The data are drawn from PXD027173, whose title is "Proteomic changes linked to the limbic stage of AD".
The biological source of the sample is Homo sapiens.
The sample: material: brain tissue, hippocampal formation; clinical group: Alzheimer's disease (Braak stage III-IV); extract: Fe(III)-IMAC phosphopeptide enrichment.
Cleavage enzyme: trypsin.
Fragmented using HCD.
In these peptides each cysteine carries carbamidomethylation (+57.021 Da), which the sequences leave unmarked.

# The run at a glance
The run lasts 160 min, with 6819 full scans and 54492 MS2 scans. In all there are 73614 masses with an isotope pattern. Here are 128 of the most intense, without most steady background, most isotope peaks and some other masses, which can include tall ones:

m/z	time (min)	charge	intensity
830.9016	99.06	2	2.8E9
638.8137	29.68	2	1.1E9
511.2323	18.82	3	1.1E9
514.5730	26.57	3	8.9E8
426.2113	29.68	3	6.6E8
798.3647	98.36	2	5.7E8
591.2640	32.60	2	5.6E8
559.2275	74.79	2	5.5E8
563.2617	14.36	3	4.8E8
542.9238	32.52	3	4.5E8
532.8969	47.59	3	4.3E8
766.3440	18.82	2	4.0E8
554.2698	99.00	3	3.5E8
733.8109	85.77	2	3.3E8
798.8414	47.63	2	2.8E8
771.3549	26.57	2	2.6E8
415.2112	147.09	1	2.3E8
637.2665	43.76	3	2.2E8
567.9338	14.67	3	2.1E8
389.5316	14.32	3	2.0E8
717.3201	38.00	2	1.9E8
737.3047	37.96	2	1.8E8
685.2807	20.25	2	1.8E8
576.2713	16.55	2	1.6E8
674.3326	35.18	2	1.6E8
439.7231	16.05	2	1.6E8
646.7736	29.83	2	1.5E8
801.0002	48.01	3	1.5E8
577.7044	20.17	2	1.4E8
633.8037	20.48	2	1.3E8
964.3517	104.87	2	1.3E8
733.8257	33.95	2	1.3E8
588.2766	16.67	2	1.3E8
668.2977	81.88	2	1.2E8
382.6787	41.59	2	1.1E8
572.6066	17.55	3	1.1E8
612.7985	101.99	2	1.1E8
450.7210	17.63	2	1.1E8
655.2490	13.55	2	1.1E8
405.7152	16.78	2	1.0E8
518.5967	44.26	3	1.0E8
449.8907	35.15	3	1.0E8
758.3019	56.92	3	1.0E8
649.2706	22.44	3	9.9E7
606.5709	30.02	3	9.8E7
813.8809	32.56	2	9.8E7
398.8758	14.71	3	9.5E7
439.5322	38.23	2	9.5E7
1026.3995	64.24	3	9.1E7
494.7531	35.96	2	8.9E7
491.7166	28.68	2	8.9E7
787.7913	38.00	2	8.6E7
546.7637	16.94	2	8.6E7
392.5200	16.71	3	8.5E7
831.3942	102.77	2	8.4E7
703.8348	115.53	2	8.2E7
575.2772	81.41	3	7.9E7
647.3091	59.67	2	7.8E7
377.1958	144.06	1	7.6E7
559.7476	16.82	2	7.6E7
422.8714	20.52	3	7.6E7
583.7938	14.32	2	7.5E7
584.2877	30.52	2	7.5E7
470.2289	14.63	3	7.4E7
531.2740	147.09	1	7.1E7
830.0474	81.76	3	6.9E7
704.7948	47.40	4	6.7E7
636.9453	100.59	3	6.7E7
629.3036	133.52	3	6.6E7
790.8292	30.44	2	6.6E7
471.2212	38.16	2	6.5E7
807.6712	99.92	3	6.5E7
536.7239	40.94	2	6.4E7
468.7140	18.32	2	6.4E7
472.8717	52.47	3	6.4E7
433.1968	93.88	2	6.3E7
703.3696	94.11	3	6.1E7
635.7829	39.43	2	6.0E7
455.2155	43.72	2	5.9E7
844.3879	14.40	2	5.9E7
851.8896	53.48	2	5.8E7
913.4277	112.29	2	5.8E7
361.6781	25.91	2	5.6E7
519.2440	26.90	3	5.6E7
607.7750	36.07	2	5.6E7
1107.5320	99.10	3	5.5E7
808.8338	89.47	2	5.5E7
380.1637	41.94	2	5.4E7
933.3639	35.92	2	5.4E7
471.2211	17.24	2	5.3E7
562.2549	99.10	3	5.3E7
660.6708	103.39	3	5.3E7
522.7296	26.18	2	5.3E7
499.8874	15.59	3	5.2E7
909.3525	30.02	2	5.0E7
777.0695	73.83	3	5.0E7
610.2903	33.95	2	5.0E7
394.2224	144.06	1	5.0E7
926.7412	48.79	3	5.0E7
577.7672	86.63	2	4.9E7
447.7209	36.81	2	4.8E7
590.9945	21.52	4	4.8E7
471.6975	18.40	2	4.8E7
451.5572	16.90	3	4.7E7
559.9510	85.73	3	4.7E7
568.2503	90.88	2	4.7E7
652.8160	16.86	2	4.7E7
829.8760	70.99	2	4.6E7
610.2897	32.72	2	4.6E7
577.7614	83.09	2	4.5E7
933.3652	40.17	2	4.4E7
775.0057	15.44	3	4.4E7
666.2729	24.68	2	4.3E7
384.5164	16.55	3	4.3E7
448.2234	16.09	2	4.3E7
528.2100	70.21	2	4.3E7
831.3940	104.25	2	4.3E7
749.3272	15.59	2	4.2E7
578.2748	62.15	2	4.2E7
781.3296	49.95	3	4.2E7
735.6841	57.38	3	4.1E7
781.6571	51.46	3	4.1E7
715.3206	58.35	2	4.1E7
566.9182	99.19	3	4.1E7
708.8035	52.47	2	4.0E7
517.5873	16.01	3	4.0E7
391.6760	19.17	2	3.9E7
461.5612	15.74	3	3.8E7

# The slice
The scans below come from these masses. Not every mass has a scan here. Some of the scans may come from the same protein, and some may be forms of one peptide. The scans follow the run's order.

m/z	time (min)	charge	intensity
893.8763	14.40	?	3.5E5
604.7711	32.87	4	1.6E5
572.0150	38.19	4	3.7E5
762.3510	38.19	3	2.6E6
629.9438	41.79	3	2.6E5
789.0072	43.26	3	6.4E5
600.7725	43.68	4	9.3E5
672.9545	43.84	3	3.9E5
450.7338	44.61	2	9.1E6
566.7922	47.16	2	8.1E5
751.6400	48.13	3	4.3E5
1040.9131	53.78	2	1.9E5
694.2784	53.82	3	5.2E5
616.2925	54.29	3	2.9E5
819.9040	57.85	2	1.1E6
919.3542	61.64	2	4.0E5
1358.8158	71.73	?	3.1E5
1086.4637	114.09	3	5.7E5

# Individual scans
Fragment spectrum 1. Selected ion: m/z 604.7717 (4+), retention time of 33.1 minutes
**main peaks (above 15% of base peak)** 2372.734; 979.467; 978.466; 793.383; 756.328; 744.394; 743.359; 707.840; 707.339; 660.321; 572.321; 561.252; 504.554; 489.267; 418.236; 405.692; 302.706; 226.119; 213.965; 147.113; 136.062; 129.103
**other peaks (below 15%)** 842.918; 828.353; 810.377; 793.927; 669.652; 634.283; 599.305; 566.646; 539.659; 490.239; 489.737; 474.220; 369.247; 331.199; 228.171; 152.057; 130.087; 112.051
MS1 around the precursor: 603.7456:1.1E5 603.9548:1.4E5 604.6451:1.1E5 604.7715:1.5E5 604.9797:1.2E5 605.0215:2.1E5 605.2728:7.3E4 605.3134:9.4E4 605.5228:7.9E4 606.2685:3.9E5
Fragment matches: y1 +K (147.113), y3 +PS (331.199), y7 (810.377), y7^2+ (405.692), y12^2+ (634.283), y14^2+ +PM(ox) (756.328), y14^3+ (504.554), y16^2+ +SG (828.353), b4 (474.220), b5 +S (561.252), b6 +V (660.321), y1-18 (129.103), y1-17 (130.087), y14-98^2+ (707.339), b2-18 (226.119), b7-18 (743.359), y14-98^2+ M+1 (707.840)
Plausible peptides:
1. DKTESVTSGPM(ox)SPEGSPS(ph)KSPSK | weak, 60%
2. DKTESVTSGPM(ox)SPEGSPSKS(ph)PSK | very weak, 25%
Too few site-determining ions to place the modification firmly.
Protein: Beta-adducin (ADD2, P35612)

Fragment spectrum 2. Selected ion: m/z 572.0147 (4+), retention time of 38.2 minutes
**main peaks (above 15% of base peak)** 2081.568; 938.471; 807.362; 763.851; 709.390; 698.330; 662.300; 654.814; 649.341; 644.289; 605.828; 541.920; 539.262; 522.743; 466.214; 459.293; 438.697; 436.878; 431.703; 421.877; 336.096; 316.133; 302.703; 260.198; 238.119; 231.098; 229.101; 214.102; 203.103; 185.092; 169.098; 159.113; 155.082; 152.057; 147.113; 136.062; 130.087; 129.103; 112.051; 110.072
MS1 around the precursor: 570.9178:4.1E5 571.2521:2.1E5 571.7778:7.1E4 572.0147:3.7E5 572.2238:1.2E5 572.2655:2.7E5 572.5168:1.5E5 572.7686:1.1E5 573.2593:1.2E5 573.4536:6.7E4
Fragment matches: y1 +K (147.113), y4 +PSK (459.293), y8 (938.471), y12^2+ (654.814), y12^3+ (436.878), y13^2+ +S (698.330), y14^2+ +M (763.851), y15^3+ +P (541.920), b2 +TE (231.098), b7 (662.300), y1-18 (129.103), y1-17 (130.087), y12-98^2+ (605.828), y13-98^2+ (649.341), b7-18 (644.289), a2 (203.103), internal PMS (316.133)
Plausible peptides:
1. TESVTSGPMSPEGSPSKS(ph)PSKK | moderate, 65%
2. TESVTSGPMSPEGSPS(ph)KSPSKK | very weak, 15%
3. TESVTSGPMSPEGS(ph)PSKSPSKK | very weak, 5%
Too few site-determining ions to place the modification firmly.
Protein: Beta-adducin (ADD2, P35612)

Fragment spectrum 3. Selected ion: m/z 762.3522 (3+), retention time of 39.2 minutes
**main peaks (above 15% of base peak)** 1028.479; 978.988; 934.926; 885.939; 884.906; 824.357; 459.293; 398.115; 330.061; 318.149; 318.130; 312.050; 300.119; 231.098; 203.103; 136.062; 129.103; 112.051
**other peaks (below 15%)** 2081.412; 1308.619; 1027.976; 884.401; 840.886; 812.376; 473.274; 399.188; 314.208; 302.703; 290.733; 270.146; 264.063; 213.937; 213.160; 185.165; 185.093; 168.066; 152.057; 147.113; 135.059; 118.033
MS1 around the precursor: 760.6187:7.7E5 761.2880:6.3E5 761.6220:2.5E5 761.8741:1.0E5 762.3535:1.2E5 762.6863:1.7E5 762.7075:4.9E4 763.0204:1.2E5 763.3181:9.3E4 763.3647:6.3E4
Fragment matches: y1 +K (147.113), y4 +PSK (459.293), y12 (1308.619), y15^2+ +PMS (812.376), y16^2+ +G (840.886), y17^2+ +S (884.401), y18^2+ +T (934.926), y20^2+ +SV (1027.976), b2 +TE (231.098), b3 +S (318.130), y1-18 (129.103), y18-98^2+ (885.939), y20-98^2+ (978.988), b3-18 (300.119), b4-18 (399.188), a2 (203.103), y17^2+ M+1 (884.906), y20^2+ M+1 (1028.479)
Plausible peptides:
1. TESVTSGPMSPEGSPSKS(ph)PSKK | weak, 45%
2. TESVTSGPMSPEGS(ph)PSKSPSKK | very weak, 25%
3. TESVTSGPMSPEGSPS(ph)KSPSKK | very weak, 15%
4. TESVTSGPMS(ph)PEGSPSKSPSKK | very weak, 5%
Too few site-determining ions to place the modification firmly.
Protein: Beta-adducin (ADD2, P35612)

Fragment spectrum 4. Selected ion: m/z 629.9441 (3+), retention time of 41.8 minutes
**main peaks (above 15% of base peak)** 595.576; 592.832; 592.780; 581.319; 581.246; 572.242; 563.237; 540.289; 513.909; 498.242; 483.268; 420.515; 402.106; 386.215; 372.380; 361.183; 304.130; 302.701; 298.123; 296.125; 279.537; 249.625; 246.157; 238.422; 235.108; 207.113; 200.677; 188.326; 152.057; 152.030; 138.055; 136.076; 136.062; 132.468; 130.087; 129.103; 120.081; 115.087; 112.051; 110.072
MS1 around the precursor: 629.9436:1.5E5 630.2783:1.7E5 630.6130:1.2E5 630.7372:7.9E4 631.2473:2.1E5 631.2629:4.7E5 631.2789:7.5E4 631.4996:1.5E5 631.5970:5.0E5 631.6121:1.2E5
Fragment matches: nothing assigned
Plausible peptides: no confident match

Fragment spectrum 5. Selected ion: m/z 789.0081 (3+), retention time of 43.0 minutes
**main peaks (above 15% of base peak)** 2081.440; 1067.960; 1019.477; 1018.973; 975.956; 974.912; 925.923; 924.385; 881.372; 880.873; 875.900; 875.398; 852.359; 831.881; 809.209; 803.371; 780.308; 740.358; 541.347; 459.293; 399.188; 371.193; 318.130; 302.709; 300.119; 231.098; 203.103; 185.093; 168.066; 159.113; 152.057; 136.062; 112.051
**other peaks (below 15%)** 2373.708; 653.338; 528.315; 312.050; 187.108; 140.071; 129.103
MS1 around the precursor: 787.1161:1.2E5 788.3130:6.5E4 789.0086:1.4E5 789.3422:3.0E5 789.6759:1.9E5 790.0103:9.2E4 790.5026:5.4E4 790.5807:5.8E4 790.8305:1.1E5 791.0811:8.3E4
Fragment matches: y4 (459.293), y15^2+ (852.359), y16^2+ +G (880.873), y17^2+ +S (924.385), y18^2+ +T (974.912), y20^2+ +SV (1067.960), b2 +TE (231.098), b3 +S (318.130), y1-18 (129.103), y5-98 (528.315), y15-98^2+ (803.371), y16-98^2+ (831.881), y17-98^2+ (875.398), y18-98^2+ (925.923), y20-98^2+ (1018.973), b3-18 (300.119), b4-18 (399.188), a2 (203.103), internal SV-28 (159.113), internal SP (185.093), internal SV (187.108), y17-98^2+ M+1 (875.900), y16^2+ M+1 (881.372), y20-98^2+ M+1 (1019.477)
Plausible peptides:
1. TESVTSGPMSPEGS(ph)PSKS(ph)PSKK | weak, 50%
2. TESVTSGPMSPEGSPS(ph)KS(ph)PSKK | very weak, 20%
3. TESVTSGPMS(ph)PEGSPSKS(ph)PSKK | very weak, 15%
Too few site-determining ions to place the modification firmly.
Protein: Beta-adducin (ADD2, P35612)

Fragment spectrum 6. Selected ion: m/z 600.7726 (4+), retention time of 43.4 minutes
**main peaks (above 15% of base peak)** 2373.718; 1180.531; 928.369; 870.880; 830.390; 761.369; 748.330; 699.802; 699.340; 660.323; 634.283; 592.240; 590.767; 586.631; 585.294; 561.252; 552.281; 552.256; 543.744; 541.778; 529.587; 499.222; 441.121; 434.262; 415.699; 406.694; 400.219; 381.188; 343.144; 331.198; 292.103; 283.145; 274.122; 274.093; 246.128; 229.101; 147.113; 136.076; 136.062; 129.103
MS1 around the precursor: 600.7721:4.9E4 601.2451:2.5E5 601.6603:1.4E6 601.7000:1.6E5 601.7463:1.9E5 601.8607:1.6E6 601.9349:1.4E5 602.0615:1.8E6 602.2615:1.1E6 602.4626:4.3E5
Fragment matches: y1 +K (147.113), y3 +PS (331.198), y11 (1180.531), y11^2+ (590.767), y12^2+ +S (634.283), y13^2+ +M (699.802), y14^2+ +P (748.330), y14^3+ (499.222), y17^2+ +TSG (870.880), b5 (561.252), b6 +V (660.323), b7 +T (761.369), b7^2+ (381.188), y1-18 (129.103), y4-98 (400.219), y11-98^2+ (541.778), y12-98^2+ (585.294), y14-98^2+ (699.340), b4-17^2+ (229.101), b8-18 (830.390), b8-18^2+ (415.699)
Plausible peptides:
1. DKTESVTSGPMSPEGSPSKS(ph)PSK | weak, 50%
2. DKTESVTSGPMSPEGS(ph)PSKSPSK | very weak, 35%
3. DKTESVTSGPMSPEGSPS(ph)KSPSK | very weak, 5%
Too few site-determining ions to place the modification firmly.
Protein: Beta-adducin (ADD2, P35612)

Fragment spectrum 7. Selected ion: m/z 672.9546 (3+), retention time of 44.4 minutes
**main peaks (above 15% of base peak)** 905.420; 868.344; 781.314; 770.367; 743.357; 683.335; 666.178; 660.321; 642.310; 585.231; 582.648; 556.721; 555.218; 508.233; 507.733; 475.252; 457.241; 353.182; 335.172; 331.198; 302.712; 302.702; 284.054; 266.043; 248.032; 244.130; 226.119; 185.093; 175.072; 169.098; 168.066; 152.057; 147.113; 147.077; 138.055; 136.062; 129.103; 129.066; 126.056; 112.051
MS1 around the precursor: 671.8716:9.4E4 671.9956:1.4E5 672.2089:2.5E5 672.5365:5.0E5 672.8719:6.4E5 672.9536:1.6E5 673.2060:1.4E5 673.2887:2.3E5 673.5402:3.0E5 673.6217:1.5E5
Fragment matches: y1 +K (147.113), y3 +PS (331.198), y5 +GS(ph) (555.218), y7 +PE (781.314), y8 +S (868.344), y10^2+ +PM(ox) (556.721), y11^2+ +G (585.231), b2 +DK (244.130), b6 (660.321), b9 +TSG (905.420), y1-18 (129.103), y5-98 (457.241), y7-98 (683.335), y8-98 (770.367), y10-98^2+ (507.733), b2-18 (226.119), b6-18 (642.310), b7-18 (743.357)
Plausible peptides:
1. DKTESVTSGPM(ox)SPEGS(ph)PSK | very strong, 98%
Protein: Beta-adducin (ADD2, P35612)

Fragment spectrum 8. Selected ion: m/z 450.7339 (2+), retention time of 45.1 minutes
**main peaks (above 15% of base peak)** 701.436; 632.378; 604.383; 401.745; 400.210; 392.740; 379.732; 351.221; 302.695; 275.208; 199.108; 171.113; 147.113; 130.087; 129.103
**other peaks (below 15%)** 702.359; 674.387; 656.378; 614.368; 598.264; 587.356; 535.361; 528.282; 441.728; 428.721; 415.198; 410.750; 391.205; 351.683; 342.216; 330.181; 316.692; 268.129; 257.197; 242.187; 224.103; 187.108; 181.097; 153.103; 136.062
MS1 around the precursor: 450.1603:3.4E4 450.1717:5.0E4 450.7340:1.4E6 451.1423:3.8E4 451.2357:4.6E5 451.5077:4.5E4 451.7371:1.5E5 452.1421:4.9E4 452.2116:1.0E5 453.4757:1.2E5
Fragment matches: y1 +K (147.113), y2 +K (275.208), y4 +FL (535.361), y5 +S(ph) (702.359), y5^2+ (351.683), y6^2+ +P (400.210), b2 +TP (199.108), y1-18 (129.103), y1-17 (130.087), y2-18 (257.197), y5-98 (604.383), y5-98^2+ (302.695), y6-98 (701.436), y6-98^2+ (351.221), y6-18^2+ (391.205), b2-18 (181.097), b3-98 (268.129), b4-98 (415.198), b5-98 (528.282), b6-98 (656.378), a2 (171.113), precursor-98^2+ (401.745), precursor-18^2+ (441.728), internal LK (242.187)
Plausible peptides:
1. TPS(ph)FLKK | very strong, 99%
Protein: Beta-adducin (ADD2, P35612) (or a close relative)

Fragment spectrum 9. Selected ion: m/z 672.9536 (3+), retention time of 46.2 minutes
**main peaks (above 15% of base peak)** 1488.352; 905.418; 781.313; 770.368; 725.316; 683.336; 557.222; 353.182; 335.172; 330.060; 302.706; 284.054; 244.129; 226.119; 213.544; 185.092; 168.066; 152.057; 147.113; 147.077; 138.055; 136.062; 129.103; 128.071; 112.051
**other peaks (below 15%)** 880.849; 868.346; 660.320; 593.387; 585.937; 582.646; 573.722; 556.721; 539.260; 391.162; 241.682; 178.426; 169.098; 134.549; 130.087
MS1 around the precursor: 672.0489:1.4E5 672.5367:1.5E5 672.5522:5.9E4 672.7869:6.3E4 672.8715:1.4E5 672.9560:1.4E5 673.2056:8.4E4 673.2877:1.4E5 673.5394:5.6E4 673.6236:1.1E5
Same precursor as scan 7, but 2 min later. The peaks in common include scan 7's b2, b6, b9, y1, y7, y8 and y10^2+.
Fragment matches: y1 +K (147.113), y7 (781.313), y7^2+ (391.162), y8 +S (868.346), y10^2+ +PM(ox) (556.721), b2 +DK (244.129), b6 (660.320), b9 +TSG (905.418), y1-18 (129.103), y1-17 (130.087), y7-98 (683.336), y8-98 (770.368), b2-18 (226.119)
Plausible peptides:
1. DKTESVTSGPM(ox)SPEGS(ph)PSK | moderate, 80%
2. DKTESVTSGPM(ox)SPEGSPS(ph)K | very weak, 10%
Too few site-determining ions to place the modification firmly.
Protein: Beta-adducin (ADD2, P35612)

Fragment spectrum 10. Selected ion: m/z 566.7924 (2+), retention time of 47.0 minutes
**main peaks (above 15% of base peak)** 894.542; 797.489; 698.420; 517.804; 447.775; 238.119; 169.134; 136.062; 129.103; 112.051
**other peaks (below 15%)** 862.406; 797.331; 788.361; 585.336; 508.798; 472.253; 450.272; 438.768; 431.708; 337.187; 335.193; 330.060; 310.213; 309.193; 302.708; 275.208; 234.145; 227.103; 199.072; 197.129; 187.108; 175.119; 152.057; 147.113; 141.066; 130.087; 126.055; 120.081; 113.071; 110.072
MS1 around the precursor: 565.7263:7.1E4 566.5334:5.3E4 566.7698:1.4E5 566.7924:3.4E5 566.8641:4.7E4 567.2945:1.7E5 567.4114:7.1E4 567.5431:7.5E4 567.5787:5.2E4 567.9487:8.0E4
Fragment matches: y1 +K (147.113), y2 +S (234.145), y3 +T (335.193), y4 +H (472.253), y5 +I (585.336), y6 +L (698.420), y7 +V (797.489), y8 +P (894.542), y8^2+ (447.775), y1-18 (129.103), y1-17 (130.087), y8-18^2+ (438.768), b2-98 (141.066), b3-98 (238.119), b4-98 (337.187), b5-98 (450.272), precursor-98^2+ (517.804), internal PV-28 (169.134), internal PV (197.129), internal PVL (310.213), imm(H) (110.072)
Plausible peptides:
1. S(ph)APVLIHTSK | very strong, 99%
Protein: Isoform 3 of Ral GTPase-activating protein subunit alpha-1 (RALGAPA1, Q6GYQ0-3)

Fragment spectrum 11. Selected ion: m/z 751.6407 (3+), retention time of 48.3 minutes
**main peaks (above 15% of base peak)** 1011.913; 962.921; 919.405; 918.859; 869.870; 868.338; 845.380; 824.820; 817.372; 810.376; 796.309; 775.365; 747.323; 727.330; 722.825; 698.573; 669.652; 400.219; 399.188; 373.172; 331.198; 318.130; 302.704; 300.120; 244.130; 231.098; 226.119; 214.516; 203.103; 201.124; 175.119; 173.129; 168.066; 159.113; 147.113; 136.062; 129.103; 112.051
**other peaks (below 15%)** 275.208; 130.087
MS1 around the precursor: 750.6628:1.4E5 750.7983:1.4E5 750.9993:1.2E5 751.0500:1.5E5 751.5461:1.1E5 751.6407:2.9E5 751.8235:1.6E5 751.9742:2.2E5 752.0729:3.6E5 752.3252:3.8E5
Fragment matches: y1 +K (147.113), y3 +PS (331.198), y7 (810.376), y14^2+ (796.309), y15^2+ +G (824.820), y16^2+ +S (868.338), y17^2+ +T (918.859), y19^2+ +SV (1011.913), b2 +TE (231.098), b3 +S (318.130), y1-18 (129.103), y1-17 (130.087), y4-98 (400.219), y14-98^2+ (747.323), y17-98^2+ (869.870), y18-98^2+ (919.405), y19-98^2+ (962.921), b3-18 (300.120), b4-18 (399.188), a2 (203.103), internal VT-28 (173.129), internal VT (201.124)
Plausible peptides:
1. TESVTSGPM(ox)SPEGS(ph)PSKS(ph)PSK | weak, 45%
2. TESVTSGPM(ox)S(ph)PEGSPSKS(ph)PSK | weak, 45%
Too few site-determining ions to place the modification firmly.
Protein: Beta-adducin (ADD2, P35612)

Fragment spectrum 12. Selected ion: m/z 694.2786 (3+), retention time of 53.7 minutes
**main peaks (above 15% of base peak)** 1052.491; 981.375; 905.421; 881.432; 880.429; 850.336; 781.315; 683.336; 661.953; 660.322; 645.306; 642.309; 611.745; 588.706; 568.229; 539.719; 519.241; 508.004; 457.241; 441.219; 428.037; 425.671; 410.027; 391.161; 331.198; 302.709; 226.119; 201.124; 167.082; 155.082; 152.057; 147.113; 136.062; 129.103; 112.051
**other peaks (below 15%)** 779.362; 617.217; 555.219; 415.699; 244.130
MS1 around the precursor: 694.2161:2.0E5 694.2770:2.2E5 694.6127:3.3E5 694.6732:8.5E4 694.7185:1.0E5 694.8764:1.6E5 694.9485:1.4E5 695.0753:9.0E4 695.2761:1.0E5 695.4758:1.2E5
Compared with scan 7, the neutral mass is about 63.97 Da heavier. Recurring here: scan 7's b2, b6, b9, y1, y3, y5 and y7. Moved by the same mass, divided by the ion's charge: that scan's y10^2+ to 588.706, y11^2+ to 617.217.
Fragment matches: y1 +K (147.113), y3 +PS (331.198), y5 +GS(ph) (555.219), y7 +PE (781.315), y7^2+ (391.161), y10^2+ +PMS(ph) (588.706), y11^2+ +G (617.217), b2 +DK (244.130), b6 (660.322), b9 +TSG (905.421), y1-18 (129.103), y5-98 (457.241), y7-98 (683.336), y8-98 (850.336), y8-98^2+ (425.671), y9-98 (981.375), y10-98^2+ (539.719), y11-98^2+ (568.229), y12-98^2+ (611.745), b2-18 (226.119), b6-18 (642.309), b8-18^2+ (415.699), internal GP (155.082), internal VT (201.124)
Plausible peptides:
1. DKTESVTSGPMS(ph)PEGS(ph)PSK | very strong, 98%
Protein: Beta-adducin (ADD2, P35612)

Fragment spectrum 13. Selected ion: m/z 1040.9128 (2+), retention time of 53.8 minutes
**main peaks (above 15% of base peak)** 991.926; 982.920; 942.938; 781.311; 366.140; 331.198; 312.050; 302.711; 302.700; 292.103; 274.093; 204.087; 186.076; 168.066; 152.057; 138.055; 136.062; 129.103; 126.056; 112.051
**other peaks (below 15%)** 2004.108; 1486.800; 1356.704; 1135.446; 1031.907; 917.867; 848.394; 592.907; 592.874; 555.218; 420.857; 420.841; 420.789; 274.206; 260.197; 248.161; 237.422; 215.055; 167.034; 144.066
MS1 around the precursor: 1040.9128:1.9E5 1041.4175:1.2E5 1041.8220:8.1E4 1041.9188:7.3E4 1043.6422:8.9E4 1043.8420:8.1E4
The same neutral mass as scan 12, at another charge and at about the same time. Recurring here: scan 12's y3, y5 and y7.
Fragment matches: y3 +PSK (331.198), y5 +GS(ph) (555.218), y7 +PE (781.311), b8 (848.394), y1-18 (129.103), y11-98 (1135.446), precursor-98^2+ (991.926), precursor-18^2+ (1031.907)
Plausible peptides:
1. DKTESVTSGPMS(ph)PEGS(ph)PSK | weak, 55%
Protein: Beta-adducin (ADD2, P35612), if the peptide is right

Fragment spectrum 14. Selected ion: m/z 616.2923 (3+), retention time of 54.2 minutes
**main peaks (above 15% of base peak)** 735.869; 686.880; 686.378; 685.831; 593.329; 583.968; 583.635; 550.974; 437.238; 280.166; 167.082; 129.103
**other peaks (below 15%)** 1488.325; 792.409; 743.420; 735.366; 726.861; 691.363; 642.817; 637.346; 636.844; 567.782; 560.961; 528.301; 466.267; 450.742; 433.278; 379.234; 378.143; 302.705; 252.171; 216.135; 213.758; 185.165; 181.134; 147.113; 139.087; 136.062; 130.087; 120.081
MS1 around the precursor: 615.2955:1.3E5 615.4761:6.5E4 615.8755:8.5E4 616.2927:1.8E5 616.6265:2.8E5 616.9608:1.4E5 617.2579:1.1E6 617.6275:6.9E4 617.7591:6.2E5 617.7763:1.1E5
Fragment matches: y1 +K (147.113), y4 +GTK (433.278), y6 +EE (691.363), y12^2+ (685.831), y13^2+ +V (735.366), b3 +S(ph)PL (378.143), y1-18 (129.103), y1-17 (130.087), y8-98^2+ (437.238), y11-98^2+ (593.329), y12-98^2+ (636.844), y13-98^2+ (686.378), b2-98 (167.082), b3-98 (280.166), b4-98 (379.234), b5-98 (466.267), precursor-98^3+ (583.635), internal SK (216.135), y12-98^2+ M+1 (637.346), y13-98^2+ M+1 (686.880)
Plausible peptides:
1. S(ph)PLVSPSKS(ph)LEEGTKK | strong, 90%
2. S(ph)PLVSPS(ph)KSLEEGTKK | very weak, 5%
Too few site-determining ions to place the modification firmly.
Protein: Beta-adducin (ADD2, P35612)

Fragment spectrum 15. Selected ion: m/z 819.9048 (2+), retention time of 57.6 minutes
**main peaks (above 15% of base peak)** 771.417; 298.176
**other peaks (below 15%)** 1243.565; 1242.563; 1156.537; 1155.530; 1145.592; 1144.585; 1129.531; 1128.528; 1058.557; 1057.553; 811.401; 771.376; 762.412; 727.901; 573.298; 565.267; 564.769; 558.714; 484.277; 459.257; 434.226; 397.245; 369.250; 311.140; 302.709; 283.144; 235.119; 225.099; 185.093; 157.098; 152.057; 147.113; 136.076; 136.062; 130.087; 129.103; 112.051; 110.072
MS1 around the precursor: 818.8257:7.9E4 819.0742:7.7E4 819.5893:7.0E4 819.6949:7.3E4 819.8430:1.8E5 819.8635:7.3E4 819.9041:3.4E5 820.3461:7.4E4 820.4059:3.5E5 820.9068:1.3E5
Fragment matches: y1 +K (147.113), y4 +EGT (434.226), y10 (1155.530), y11 +S (1242.563), b2 +SP (185.093), b3 +L (298.176), b4 +V (397.245), b5 +S (484.277), y1-18 (129.103), y1-17 (130.087), y10-98 (1057.553), y11-98 (1144.585), a2 (157.098), a4 (369.250)
Plausible peptides:
1. SPLVSPSKS(ph)LEEGTK | weak, 50%
2. SPLVSPS(ph)KSLEEGTK | weak, 40%
Too few site-determining ions to place the modification firmly.
Protein: Beta-adducin (ADD2, P35612)

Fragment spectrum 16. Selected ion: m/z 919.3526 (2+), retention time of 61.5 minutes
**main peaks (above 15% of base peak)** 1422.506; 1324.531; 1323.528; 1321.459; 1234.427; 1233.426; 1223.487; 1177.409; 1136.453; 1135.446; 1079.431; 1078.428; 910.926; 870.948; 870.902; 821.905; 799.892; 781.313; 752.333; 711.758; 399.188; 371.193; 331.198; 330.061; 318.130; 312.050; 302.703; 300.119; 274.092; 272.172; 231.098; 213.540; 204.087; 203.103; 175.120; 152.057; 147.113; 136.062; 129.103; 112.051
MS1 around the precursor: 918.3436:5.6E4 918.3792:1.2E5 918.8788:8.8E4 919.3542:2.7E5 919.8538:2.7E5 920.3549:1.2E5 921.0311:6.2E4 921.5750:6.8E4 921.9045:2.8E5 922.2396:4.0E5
Compared with scan 12, the neutral mass is about 243.12 Da lighter. Shared peaks include scan 12's y1, y3 and y7.
Fragment matches: y1 +K (147.113), y3 +PS (331.198), y7 (781.313), y11 (1233.426), b2 +TE (231.098), b3 +S (318.130), y1-18 (129.103), y10-98 (1078.428), y11-98 (1135.446), y13-98 (1323.528), b3-18 (300.119), b4-18 (399.188), a2 (203.103), y11-98 M+1 (1136.453)
Plausible peptides:
1. TESVTSGPMS(ph)PEGS(ph)PSK | very strong, 98%
Protein: Beta-adducin (ADD2, P35612)

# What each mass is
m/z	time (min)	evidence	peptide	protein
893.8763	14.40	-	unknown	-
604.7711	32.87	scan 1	DKTESVTSGPM(ox)SPEGSPS(ph)KSPSK (site uncertain)	ADD2
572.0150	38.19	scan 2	TESVTSGPMSPEGSPSKS(ph)PSKK (site uncertain)	ADD2
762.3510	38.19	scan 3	TESVTSGPMSPEGSPSKS(ph)PSKK (site uncertain)	ADD2
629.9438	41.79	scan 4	unknown	-
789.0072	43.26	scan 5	TESVTSGPMSPEGS(ph)PSKS(ph)PSKK (site uncertain)	ADD2
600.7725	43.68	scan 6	DKTESVTSGPMSPEGSPSKS(ph)PSK (site uncertain)	ADD2
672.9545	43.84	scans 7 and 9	DKTESVTSGPM(ox)SPEGS(ph)PSK	ADD2
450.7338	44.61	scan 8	TPS(ph)FLKK	ADD2 (or a close relative)
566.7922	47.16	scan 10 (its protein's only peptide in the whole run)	S(ph)APVLIHTSK	RALGAPA1 (rests on one peptide)
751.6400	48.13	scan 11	TESVTSGPM(ox)SPEGS(ph)PSKS(ph)PSK (site uncertain)	ADD2
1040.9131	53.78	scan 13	DKTESVTSGPMS(ph)PEGS(ph)PSK (uncertain)	ADD2, if the peptide is right
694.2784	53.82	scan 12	DKTESVTSGPMS(ph)PEGS(ph)PSK	ADD2
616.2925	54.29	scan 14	S(ph)PLVSPSKS(ph)LEEGTKK (site uncertain)	ADD2
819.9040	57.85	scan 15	SPLVSPSKS(ph)LEEGTK (site uncertain)	ADD2
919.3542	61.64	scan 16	TESVTSGPMS(ph)PEGS(ph)PSK	ADD2
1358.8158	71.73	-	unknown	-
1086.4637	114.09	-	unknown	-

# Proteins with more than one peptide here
- Scans 1, 2, 3, 5, 6, 7, 8, 9, 11, 12, 14, 15 and 16: 8 peptides of Beta-adducin (ADD2, P35612). These scans cover residues 613-628, 682-705 and 711-717 of its 726 residues. 1 of the peptides could also come from a close relative. Scan 13 may belong here too.